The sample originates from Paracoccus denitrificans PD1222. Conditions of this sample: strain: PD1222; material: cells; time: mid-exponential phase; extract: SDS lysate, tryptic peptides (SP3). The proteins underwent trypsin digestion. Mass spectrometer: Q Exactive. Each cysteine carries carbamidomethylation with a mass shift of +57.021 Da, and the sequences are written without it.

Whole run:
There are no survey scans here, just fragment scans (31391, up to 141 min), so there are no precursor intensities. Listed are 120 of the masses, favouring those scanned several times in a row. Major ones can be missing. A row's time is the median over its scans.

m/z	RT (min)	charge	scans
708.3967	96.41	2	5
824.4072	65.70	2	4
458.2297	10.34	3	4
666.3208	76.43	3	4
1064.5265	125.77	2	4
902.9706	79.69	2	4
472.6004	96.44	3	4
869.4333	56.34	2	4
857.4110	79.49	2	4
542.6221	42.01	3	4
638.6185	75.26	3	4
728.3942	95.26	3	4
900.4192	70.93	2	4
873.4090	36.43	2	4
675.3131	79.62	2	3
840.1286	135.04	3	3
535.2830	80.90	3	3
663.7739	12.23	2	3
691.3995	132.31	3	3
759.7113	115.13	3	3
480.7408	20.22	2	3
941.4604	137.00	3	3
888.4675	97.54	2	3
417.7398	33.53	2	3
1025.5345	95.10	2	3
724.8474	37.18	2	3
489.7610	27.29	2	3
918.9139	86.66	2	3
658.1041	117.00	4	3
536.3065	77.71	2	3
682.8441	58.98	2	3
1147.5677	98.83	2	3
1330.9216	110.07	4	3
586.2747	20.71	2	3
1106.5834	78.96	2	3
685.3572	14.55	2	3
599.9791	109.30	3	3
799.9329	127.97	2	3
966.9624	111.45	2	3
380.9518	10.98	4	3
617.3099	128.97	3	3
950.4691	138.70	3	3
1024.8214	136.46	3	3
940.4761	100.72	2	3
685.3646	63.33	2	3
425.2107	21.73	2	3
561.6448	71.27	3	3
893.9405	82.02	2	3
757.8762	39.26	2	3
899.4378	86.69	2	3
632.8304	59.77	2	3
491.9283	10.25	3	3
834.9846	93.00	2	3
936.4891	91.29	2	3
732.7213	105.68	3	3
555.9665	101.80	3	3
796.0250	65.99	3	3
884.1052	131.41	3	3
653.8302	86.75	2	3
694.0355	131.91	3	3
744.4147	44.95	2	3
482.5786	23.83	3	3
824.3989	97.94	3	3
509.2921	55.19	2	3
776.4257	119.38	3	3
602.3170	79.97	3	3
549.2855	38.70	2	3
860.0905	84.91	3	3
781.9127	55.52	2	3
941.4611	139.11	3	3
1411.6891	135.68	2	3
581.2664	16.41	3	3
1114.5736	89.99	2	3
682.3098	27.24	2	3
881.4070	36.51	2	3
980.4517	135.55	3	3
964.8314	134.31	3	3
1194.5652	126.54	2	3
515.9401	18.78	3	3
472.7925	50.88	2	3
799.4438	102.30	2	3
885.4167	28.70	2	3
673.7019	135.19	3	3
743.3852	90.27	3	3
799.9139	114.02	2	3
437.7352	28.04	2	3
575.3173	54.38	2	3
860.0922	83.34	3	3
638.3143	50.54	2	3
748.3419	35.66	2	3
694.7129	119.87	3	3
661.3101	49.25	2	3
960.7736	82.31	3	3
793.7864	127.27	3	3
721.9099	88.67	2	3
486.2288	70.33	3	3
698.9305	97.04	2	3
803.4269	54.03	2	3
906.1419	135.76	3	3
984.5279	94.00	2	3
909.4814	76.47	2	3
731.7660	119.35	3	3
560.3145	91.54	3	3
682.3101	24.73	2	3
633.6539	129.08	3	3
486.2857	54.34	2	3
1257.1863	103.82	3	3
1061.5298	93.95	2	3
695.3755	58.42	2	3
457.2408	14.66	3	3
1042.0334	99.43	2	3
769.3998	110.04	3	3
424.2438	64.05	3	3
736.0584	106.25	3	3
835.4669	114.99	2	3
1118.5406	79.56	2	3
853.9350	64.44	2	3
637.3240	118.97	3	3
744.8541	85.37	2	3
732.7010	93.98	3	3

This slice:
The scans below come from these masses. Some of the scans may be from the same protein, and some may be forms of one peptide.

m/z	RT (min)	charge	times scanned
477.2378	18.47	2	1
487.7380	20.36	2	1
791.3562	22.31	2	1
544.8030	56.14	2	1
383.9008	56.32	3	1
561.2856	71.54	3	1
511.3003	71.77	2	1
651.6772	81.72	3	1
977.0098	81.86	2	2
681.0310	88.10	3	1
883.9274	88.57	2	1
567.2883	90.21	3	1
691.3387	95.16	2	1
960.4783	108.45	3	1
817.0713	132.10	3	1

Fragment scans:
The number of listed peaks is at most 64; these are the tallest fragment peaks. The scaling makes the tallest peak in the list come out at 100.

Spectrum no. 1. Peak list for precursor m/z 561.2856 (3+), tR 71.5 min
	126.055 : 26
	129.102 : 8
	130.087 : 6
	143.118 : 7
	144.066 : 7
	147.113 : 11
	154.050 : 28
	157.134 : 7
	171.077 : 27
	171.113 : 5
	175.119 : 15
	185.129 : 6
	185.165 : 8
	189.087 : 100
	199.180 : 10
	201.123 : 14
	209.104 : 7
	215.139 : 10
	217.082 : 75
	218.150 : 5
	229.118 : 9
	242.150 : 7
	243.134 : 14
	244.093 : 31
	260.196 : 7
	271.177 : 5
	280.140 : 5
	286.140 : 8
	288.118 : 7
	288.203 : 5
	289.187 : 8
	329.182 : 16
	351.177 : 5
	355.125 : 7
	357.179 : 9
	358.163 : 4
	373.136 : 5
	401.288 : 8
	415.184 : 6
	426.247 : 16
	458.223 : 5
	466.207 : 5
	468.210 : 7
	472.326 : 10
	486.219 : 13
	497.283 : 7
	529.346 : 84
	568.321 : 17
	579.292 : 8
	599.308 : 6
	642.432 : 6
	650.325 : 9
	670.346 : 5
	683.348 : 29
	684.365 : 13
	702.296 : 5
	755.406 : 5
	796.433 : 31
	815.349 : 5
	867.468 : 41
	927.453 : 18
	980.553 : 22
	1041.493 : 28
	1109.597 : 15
Rank 1: SEAGDIELALDAAHAAK 99%
From: Aldehyde dehydrogenase (adh, A1B4L2)
Annotated peaks:
129.102	y1-H2O
130.087	y1-NH3
147.113	y1
157.134	int LA-CO
185.129	int LA
189.087	a2
201.123	y2-NH3
209.104	int AH
215.139	int IE-CO
217.082	b2
218.150	y2
229.118	int DI
243.134	int IE
244.093	int AGD
271.177	y3-H2O
280.140	int AAH
286.140	int GDI
288.118	b3
289.187	y3
351.177	int AAHA
357.179	int AGDI
358.163	int DIE
373.136	int EAGD
415.184	int GDIE
426.247	y4
497.283	y5
568.321	y6
683.348	y7
702.296	b7
796.433	y8
867.468	y9
980.553	y10
1109.597	y11

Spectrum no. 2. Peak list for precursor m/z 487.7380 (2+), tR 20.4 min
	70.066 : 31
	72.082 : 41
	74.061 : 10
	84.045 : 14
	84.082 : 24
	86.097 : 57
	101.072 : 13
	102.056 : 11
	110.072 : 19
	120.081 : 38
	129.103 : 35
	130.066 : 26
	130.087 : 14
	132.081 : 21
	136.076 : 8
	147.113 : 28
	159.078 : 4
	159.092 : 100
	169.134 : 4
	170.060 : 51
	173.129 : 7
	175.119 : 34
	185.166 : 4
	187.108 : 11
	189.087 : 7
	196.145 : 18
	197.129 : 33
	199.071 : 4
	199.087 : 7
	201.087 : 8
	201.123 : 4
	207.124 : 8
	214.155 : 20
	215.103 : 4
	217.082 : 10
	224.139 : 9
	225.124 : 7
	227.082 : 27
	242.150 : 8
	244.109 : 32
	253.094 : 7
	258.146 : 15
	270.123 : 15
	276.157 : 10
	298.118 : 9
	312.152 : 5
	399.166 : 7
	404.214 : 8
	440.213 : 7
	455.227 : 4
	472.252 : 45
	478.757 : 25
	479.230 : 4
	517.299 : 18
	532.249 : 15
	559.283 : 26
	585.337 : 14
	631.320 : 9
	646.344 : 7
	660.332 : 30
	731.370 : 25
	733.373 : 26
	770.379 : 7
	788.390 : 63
Rank 1: WGATSPAER 99%
From: Aldehyde dehydrogenase (adh, A1B4L2)
Annotated peaks:
70.066	P immonium
74.061	T immonium
84.045	E-H2O immonium
102.056	E immonium
159.092	W immonium
175.119	y1
244.109	b2
455.227	y4-NH3
472.252	y4
479.230	parent-NH3++
559.283	y5
660.332	y6
731.370	y7
770.379	y8-H2O
788.390	y8

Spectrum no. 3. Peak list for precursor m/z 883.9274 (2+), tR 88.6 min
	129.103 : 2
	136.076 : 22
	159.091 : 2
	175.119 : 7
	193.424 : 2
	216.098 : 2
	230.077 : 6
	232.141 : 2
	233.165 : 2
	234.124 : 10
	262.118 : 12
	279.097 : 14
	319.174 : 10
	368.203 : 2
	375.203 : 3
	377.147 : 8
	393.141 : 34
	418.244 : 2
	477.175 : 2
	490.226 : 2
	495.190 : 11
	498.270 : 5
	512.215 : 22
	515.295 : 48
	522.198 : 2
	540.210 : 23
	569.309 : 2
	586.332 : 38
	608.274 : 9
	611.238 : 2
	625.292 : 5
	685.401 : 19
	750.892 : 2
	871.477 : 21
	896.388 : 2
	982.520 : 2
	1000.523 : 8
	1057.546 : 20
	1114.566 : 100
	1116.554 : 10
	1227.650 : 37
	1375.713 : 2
Rank 1: YDNFIGGEWVAPVSGR 99%
From: Aldehyde dehydrogenase (adh, A1B4L2)
Annotated peaks:
136.076	Y immonium
159.091	W immonium
175.119	y1
230.077	int DN
232.141	y2
234.124	int NF-CO
262.118	int NF
279.097	b2
319.174	y3
375.203	int NFI
377.147	int DNF
393.141	b3
418.244	y4
498.270	y5-NH3
512.215	a4
515.295	y5
522.198	b4-H2O
540.210	b4
569.309	y6-NH3
586.332	y6
685.401	y7
871.477	y8
896.388	b8
982.520	y9-H2O
1000.523	y9
1057.546	y10
1114.566	y11
1227.650	y12

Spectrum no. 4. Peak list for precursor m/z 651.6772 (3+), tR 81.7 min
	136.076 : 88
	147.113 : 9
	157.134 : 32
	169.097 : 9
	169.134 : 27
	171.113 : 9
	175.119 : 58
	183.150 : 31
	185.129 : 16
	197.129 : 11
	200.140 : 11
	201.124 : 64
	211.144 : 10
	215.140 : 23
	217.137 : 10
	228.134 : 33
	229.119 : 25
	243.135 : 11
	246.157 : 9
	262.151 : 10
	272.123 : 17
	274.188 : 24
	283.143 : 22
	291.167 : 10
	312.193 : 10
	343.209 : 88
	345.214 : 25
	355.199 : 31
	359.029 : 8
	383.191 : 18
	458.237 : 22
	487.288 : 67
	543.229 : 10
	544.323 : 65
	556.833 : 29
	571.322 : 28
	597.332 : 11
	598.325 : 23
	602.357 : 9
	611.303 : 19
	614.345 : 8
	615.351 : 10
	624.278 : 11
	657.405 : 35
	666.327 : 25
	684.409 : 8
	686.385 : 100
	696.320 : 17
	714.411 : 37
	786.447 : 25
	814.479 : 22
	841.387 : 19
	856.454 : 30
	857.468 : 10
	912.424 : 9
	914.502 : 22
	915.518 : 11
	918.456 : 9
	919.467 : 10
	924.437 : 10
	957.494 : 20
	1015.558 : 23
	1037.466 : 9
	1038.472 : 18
Rank 1: YFTNTTPITGAEIGQIAR 90%
From: Aldehyde dehydrogenase (adh, A1B4L2)
Annotated peaks:
136.076	Y immonium
175.119	y1
246.157	y2
283.143	a2
312.193	int TPI
544.323	y5
657.405	y6
786.447	y7
857.468	y8
914.502	y9
1015.558	y10
Looks chimeric with: DLPEGVLTEDAVVQPVSGK, 3+, precursor 651.68. Ions: y1 147.113, b2 229.119, y3 291.167, y5 487.288, b6 611.303, y6 615.351, y7 714.411

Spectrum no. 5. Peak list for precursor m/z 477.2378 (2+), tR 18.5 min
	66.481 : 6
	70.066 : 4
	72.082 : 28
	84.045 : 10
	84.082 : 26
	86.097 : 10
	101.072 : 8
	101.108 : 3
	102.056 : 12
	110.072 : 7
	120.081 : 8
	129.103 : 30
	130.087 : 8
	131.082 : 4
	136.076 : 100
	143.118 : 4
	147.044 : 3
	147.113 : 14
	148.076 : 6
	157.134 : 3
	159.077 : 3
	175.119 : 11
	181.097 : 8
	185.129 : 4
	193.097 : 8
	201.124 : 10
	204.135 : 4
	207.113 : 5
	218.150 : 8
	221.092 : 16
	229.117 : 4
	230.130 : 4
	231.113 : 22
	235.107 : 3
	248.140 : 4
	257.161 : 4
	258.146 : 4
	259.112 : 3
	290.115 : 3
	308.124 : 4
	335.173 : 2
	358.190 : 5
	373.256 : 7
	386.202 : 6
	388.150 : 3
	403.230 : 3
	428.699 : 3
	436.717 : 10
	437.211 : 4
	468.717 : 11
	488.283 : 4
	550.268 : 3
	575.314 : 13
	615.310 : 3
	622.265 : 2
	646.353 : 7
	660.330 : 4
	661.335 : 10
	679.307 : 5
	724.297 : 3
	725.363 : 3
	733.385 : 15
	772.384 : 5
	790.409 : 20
Rank 1: YGSASDVVR 99%
From: Putative transcriptional regulator, CopG/Arc/MetJ family (Pden_3830, A1B8Q2)
Annotated peaks:
72.082	V immonium
131.082	int SA-CO
136.076	Y immonium
159.077	int SA
175.119	y1
193.097	a2
221.092	b2
257.161	y2-NH3
290.115	b3-H2O
308.124	b3
358.190	y7-H2O++
373.256	y3
488.283	y4
575.314	y5
646.353	y6
733.385	y7
790.409	y8

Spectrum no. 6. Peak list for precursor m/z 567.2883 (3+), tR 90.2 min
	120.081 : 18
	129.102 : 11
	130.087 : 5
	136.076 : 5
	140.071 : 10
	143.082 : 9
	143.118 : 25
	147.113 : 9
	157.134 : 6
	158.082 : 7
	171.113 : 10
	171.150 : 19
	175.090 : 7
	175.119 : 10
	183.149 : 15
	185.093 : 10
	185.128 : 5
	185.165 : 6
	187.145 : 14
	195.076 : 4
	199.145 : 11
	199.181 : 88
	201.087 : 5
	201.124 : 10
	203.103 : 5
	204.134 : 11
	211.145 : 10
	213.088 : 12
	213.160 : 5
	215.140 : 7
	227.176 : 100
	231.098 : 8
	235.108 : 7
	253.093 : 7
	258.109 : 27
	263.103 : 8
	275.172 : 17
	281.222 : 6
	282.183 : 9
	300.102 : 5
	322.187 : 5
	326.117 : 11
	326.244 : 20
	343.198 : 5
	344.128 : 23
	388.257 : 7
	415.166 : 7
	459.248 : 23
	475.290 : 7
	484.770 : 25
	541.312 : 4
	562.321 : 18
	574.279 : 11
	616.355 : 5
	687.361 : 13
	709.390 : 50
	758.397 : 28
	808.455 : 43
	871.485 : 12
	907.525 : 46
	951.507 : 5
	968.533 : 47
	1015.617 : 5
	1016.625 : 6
Rank 1: ETMAADLPLAIDHFR 99%
From: Aldehyde dehydrogenase (adh, A1B4L2)
Annotated peaks:
120.081	F immonium
175.119	y1
203.103	a2
213.088	b2-H2O
231.098	b2
258.109	int AAD
282.183	int PLA
322.187	y2
344.128	b3-H2O
415.166	b4-H2O
459.248	y3
484.770	y8++
541.312	y9++
574.279	y4
687.361	y5
758.397	y6
871.485	y7
951.507	y8-NH3
968.533	y8

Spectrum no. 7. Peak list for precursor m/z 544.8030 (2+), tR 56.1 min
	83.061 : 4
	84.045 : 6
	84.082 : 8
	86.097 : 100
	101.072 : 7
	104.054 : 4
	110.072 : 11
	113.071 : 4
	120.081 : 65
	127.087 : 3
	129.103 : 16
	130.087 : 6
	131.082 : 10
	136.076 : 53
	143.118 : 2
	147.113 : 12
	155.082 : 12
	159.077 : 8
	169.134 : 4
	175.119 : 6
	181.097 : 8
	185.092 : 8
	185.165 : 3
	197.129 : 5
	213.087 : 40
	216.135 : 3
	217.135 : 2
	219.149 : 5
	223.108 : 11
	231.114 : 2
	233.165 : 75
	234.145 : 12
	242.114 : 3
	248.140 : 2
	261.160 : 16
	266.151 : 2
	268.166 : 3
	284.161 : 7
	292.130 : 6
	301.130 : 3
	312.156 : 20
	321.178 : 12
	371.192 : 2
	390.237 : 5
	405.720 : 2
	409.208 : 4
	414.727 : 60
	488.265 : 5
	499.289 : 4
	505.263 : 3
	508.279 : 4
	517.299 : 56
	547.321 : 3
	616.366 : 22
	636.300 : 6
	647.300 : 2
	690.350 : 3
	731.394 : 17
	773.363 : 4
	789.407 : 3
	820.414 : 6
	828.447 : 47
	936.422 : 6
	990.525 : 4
Rank 1: IFPDVPVSSK 90%
Annotated peaks:
84.082	K-NH3 immonium
86.097	L/I immonium
120.081	F immonium
129.103	y1-H2O
130.087	y1-NH3
147.113	y1
169.134	int VP-CO
185.092	int PD-CO
197.129	int VP
213.087	int PD
216.135	y2-H2O
233.165	a2
234.145	y2
261.160	b2
266.151	int PVS-H2O
284.161	int PVS
312.156	int PDV
321.178	y3
371.192	int PVSS
405.720	y8-H2O++
409.208	int PDVP
414.727	y8++
488.265	y9++
499.289	y5-H2O
508.279	int PDVPV
517.299	y5
616.366	y6
731.394	y7
828.447	y8
Looks chimeric with: ASYQFVYHMDGVSK, 3+, precursor 544.59. Ions: b2 159.077, y4 390.237, y5 505.263, y6 636.300, y7 773.363, y8 936.422

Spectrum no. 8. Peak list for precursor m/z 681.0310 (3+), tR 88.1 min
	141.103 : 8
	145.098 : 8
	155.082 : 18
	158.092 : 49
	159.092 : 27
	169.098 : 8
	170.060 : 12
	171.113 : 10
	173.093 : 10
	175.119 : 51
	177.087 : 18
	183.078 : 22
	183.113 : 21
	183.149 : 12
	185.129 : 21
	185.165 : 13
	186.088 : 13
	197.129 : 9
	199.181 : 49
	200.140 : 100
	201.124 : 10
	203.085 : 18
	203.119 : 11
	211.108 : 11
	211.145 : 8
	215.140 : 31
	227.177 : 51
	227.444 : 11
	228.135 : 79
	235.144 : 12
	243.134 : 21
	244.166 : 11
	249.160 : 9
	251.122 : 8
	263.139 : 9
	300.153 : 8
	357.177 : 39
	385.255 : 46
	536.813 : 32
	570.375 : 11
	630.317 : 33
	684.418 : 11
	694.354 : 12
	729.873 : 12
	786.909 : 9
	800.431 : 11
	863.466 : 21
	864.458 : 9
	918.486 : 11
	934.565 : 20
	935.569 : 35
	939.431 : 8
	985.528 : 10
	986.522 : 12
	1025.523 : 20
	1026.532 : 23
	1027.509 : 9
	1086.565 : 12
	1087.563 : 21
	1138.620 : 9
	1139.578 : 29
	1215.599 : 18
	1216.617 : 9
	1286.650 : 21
Rank 1: NLELLATAETWDNGKPIR 99%
From: Aldehyde dehydrogenase (adh, A1B4L2)
Annotated peaks:
158.092	y1-NH3
159.092	W immonium
175.119	y1
200.140	a2
211.108	b2-NH3
228.135	b2
357.177	b3
385.255	y3
570.375	y5
684.418	y6
694.354	y12++
729.873	y13++
985.528	y8
1086.565	y9
1286.650	y11

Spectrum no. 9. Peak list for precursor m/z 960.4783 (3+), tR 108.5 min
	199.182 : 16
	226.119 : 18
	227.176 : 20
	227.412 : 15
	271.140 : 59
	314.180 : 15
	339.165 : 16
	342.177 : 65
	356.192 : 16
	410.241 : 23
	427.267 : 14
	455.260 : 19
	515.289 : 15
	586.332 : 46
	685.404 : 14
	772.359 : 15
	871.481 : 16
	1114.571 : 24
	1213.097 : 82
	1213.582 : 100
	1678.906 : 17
Compared with scan 3, this peptide measures about 1112.57 Da heavier. Recurring here: that scan's y5, y6, y7, y8 and y11.
Rank 1: GVNALPFEERYDNFIGGEWVAPVSGR 90%
From: Aldehyde dehydrogenase (adh, A1B4L2)
Annotated peaks:
271.140	b3
314.180	a4
342.177	b4
427.267	a5
455.260	b5
515.289	y5
586.332	y6
685.404	y7
871.481	y8
1114.571	y11
1213.097	y21++

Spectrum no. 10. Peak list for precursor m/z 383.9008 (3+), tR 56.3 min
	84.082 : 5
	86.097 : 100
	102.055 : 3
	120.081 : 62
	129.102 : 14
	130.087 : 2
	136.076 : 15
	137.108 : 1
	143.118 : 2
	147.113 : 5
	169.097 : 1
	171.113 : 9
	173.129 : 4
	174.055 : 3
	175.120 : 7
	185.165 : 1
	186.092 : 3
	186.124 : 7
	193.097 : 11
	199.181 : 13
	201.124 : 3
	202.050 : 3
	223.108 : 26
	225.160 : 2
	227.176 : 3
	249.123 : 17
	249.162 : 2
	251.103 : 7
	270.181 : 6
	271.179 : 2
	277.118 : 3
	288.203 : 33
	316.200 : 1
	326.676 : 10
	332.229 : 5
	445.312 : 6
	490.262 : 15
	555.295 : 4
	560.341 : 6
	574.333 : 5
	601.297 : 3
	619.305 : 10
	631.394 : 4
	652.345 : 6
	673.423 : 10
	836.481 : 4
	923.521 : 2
Rank 1: ILSYLDIGKK 99%
From: Aldehyde dehydrogenase (adh, A1B4L2)
Annotated peaks:
84.082	K-NH3 immonium
86.097	L/I immonium
129.102	y1-H2O
130.087	y1-NH3
136.076	Y immonium
147.113	y1
199.181	a2
227.176	b2
332.229	y3
445.312	y4
560.341	y5
673.423	y6
836.481	y7
923.521	y8

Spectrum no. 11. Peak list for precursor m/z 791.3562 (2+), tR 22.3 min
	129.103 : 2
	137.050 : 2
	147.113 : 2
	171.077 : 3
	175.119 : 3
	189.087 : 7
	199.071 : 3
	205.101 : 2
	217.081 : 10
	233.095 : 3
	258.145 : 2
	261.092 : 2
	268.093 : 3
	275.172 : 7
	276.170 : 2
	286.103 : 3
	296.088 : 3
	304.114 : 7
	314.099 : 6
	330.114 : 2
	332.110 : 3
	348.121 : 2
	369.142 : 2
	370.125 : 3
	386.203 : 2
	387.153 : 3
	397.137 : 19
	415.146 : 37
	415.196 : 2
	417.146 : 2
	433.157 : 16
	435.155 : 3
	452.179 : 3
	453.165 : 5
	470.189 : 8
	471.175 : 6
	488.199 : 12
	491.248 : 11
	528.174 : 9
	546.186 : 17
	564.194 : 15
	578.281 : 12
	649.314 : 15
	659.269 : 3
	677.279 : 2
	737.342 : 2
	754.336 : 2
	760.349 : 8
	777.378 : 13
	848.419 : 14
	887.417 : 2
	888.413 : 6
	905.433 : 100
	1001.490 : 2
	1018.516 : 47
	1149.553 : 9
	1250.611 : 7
Rank 1: ESDTMIGAQASSEQK 99%
From: Aldehyde dehydrogenase (adh, A1B4L2)
Annotated peaks:
129.103	y1-H2O
147.113	y1
189.087	a2
199.071	b2-H2O
205.101	int TM-CO
217.081	b2
233.095	int TM
258.145	y2-NH3
275.172	y2
304.114	a3
314.099	b3-H2O
330.114	int DTM-H2O
332.110	b3
348.121	int DTM
386.203	y3-H2O
415.146	b4-H2O
433.157	b4
435.155	int SDTM
491.248	y4
546.186	b5-H2O
564.194	b5
578.281	y5
649.314	y6
659.269	b6-H2O
677.279	b6
760.349	y7-NH3
777.378	y7
848.419	y8
887.417	y9-H2O
888.413	y9-NH3
905.433	y9
1001.490	y10-NH3
1018.516	y10
1149.553	y11
1250.611	y12

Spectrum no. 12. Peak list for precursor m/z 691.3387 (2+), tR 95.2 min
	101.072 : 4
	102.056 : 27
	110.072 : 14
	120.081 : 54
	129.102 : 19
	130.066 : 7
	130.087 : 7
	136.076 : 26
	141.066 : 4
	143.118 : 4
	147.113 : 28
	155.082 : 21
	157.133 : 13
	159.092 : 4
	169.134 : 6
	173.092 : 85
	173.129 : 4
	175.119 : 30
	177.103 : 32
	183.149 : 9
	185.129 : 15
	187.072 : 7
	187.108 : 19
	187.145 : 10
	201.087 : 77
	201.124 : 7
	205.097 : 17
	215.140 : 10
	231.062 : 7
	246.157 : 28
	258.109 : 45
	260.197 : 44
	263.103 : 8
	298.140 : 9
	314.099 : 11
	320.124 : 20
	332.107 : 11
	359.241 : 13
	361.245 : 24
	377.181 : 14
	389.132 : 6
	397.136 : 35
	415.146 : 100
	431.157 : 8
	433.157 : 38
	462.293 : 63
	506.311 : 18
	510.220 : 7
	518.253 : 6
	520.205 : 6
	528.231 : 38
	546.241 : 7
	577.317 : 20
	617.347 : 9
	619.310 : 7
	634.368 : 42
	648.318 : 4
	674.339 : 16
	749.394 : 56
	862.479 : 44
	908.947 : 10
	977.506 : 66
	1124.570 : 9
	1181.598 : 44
Rank 1: AEGFDLDQFIAR 99%
From: Putative transcriptional regulator, CopG/Arc/MetJ family (Pden_3830, A1B8Q2)
Annotated peaks:
101.072	Q immonium
102.056	E immonium
120.081	F immonium
157.133	int IA-CO
173.092	a2
175.119	y1
177.103	int GF-CO
185.129	int IA
187.072	int EG
201.087	b2
205.097	int GF
246.157	y2
258.109	b3
263.103	int FD
320.124	int GFD
359.241	y3
506.311	y4
520.205	b5
617.347	y5-NH3
634.368	y5
749.394	y6
862.479	y7
977.506	y8
1124.570	y9
1181.598	y10

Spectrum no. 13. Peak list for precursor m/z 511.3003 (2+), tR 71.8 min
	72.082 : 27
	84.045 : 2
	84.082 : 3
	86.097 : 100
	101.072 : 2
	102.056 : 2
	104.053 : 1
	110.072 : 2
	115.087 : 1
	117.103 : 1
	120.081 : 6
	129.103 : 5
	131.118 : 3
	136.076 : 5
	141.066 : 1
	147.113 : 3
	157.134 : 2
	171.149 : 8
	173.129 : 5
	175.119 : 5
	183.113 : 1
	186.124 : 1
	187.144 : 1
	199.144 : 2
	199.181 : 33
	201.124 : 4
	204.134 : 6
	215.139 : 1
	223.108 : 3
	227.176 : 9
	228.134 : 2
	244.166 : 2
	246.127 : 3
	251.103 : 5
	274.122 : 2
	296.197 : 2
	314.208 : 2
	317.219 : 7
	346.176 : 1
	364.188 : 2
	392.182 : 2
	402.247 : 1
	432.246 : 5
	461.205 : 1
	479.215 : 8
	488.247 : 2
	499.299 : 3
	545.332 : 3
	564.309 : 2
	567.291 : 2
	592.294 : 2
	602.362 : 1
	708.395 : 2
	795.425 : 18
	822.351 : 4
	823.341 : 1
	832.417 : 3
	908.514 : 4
Relative to scan 10, this peptide measures about 128.09 Da lighter. The peaks in common include scan 10's b2 and y1. Moved by the same mass: scan 10's y3 to 204.134 (y2 here), y4 to 317.219 (y3 here), y5 to 432.246 (y4 here), y6 to 545.332 (y5 here), y7 to 708.395 (y6 here).
Rank 1: ILSYLDIGK 99%
From: Aldehyde dehydrogenase (adh, A1B4L2)
Annotated peaks:
84.082	K-NH3 immonium
86.097	L/I immonium
129.103	y1-H2O
136.076	Y immonium
147.113	y1
173.129	int LS-CO
183.113	int LS-H2O
186.124	y2-H2O
199.181	a2
201.124	int LS
204.134	y2
223.108	int SY-CO
227.176	b2
251.103	int SY
296.197	b3-H2O
314.208	b3
317.219	y3
346.176	int LSY-H2O
364.188	int LSY
392.182	int YLD
432.246	y4
479.215	int SYLD
545.332	y5
708.395	y6
795.425	y7
908.514	y8

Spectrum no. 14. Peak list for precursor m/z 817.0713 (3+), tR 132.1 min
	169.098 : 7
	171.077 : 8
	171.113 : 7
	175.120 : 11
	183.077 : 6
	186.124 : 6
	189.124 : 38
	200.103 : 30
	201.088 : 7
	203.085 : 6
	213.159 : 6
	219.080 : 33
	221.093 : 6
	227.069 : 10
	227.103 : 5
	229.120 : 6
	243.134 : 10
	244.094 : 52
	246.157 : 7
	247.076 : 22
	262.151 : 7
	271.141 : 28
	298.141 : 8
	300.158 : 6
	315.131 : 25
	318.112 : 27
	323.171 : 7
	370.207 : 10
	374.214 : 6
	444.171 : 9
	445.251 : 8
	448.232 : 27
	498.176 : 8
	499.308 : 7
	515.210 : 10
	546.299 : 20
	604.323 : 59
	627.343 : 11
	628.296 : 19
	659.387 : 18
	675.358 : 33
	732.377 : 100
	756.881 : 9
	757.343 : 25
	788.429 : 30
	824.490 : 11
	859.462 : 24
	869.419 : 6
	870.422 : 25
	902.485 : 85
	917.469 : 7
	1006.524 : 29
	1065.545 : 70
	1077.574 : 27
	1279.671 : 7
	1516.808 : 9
Rank 1: DQAEALEIANDTLYGLGAGVWSR 99%
From: Aldehyde dehydrogenase (adh, A1B4L2)
Annotated peaks:
171.113	int GL
175.120	y1
183.077	int AE-H2O
200.103	int QA
201.088	int AE
221.093	int YG
227.069	b2-NH3
243.134	int LE
244.094	b2
262.151	y2
315.131	b3
444.171	b4
448.232	y3
515.210	b5
604.323	y5
628.296	b6
675.358	y6
732.377	y7
757.343	b7
870.422	b8
902.485	y9
1065.545	y10
1279.671	y12

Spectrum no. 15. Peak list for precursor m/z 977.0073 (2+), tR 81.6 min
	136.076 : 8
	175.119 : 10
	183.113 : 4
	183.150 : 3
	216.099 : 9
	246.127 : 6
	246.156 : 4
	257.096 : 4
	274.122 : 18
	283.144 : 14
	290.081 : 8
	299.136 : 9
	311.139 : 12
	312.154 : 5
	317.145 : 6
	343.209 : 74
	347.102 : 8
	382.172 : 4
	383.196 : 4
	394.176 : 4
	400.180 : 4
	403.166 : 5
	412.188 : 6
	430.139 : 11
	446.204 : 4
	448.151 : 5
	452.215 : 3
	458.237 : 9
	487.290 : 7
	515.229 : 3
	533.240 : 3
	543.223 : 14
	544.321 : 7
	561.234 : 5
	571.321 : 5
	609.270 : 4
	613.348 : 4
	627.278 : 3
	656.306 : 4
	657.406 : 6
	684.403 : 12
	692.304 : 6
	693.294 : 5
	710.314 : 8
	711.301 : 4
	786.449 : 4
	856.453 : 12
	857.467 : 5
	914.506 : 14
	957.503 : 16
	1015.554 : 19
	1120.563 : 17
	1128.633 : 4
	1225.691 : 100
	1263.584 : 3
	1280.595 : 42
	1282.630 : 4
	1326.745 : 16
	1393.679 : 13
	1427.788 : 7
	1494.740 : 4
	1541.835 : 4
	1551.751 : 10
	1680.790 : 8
Same neutral mass as scan 4, in a different charge state and at about the same time. The peaks in common include that scan's y1, y2, y5, y6, y7, y9 and y10.
Rank 1: YFTNTTPITGAEIGQIAR 99%
From: Aldehyde dehydrogenase (adh, A1B4L2)
Annotated peaks:
136.076	Y immonium
175.119	y1
216.099	int TN
246.156	y2
283.144	a2
299.136	int TNT-H2O
311.139	b2
317.145	int TNT
394.176	b3-H2O
412.188	b3
544.321	y5
609.270	b5-H2O
613.348	y12++
627.278	b5
657.406	y6
710.314	b6-H2O
711.301	b6-NH3
786.449	y7
914.506	y9
1015.554	y10
1128.633	y11
1225.691	y12
1326.745	y13
1427.788	y14
1541.835	y15
Looks chimeric with: ICEGTICYTGDLLDPAR, 2+, precursor 977.46. Ions: b2 274.122, y3 343.209, b3 403.166, y4 458.237, b5 561.234, y5 571.321, y6 684.403, y8 856.453, y9 957.503, y10 1120.563, y11 1280.595, y12 1393.679, y14 1551.751, y15 1680.790

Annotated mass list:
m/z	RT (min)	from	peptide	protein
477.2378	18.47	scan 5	YGSASDVVR	Putative transcriptional regulator, CopG/Arc/MetJ family (A1B8Q2)
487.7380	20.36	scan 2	WGATSPAER	adh
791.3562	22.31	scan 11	ESDTMIGAQASSEQK	adh
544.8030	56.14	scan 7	IFPDVPVSSK	-
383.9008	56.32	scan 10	ILSYLDIGKK	adh
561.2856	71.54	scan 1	SEAGDIELALDAAHAAK	adh
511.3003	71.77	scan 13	ILSYLDIGK	adh
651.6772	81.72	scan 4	YFTNTTPITGAEIGQIAR	adh
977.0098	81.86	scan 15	YFTNTTPITGAEIGQIAR	adh
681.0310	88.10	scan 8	NLELLATAETWDNGKPIR	adh
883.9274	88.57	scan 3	YDNFIGGEWVAPVSGR	adh
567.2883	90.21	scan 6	ETMAADLPLAIDHFR	adh
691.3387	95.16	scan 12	AEGFDLDQFIAR	Putative transcriptional regulator, CopG/Arc/MetJ family (A1B8Q2)
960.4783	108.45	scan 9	GVNALPFEERYDNFIGGEWVAPVSGR	adh
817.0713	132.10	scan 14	DQAEALEIANDTLYGLGAGVWSR	adh

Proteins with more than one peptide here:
- Scans 1, 2, 3, 4, 6, 8, 9, 10, 11, 13, 14 and 15: 11 peptides of Aldehyde dehydrogenase (adh, A1B4L2). These scans cover residues 11-71, 74-82, 96-128, 337-351, 354-363 and 417-439 of its 508 residues.
- Scans 5 and 12: 2 peptides of Putative transcriptional regulator, CopG/Arc/MetJ family (Pden_3830, A1B8Q2). These scans cover residues 26-34 and 63-74 of its 81 residues.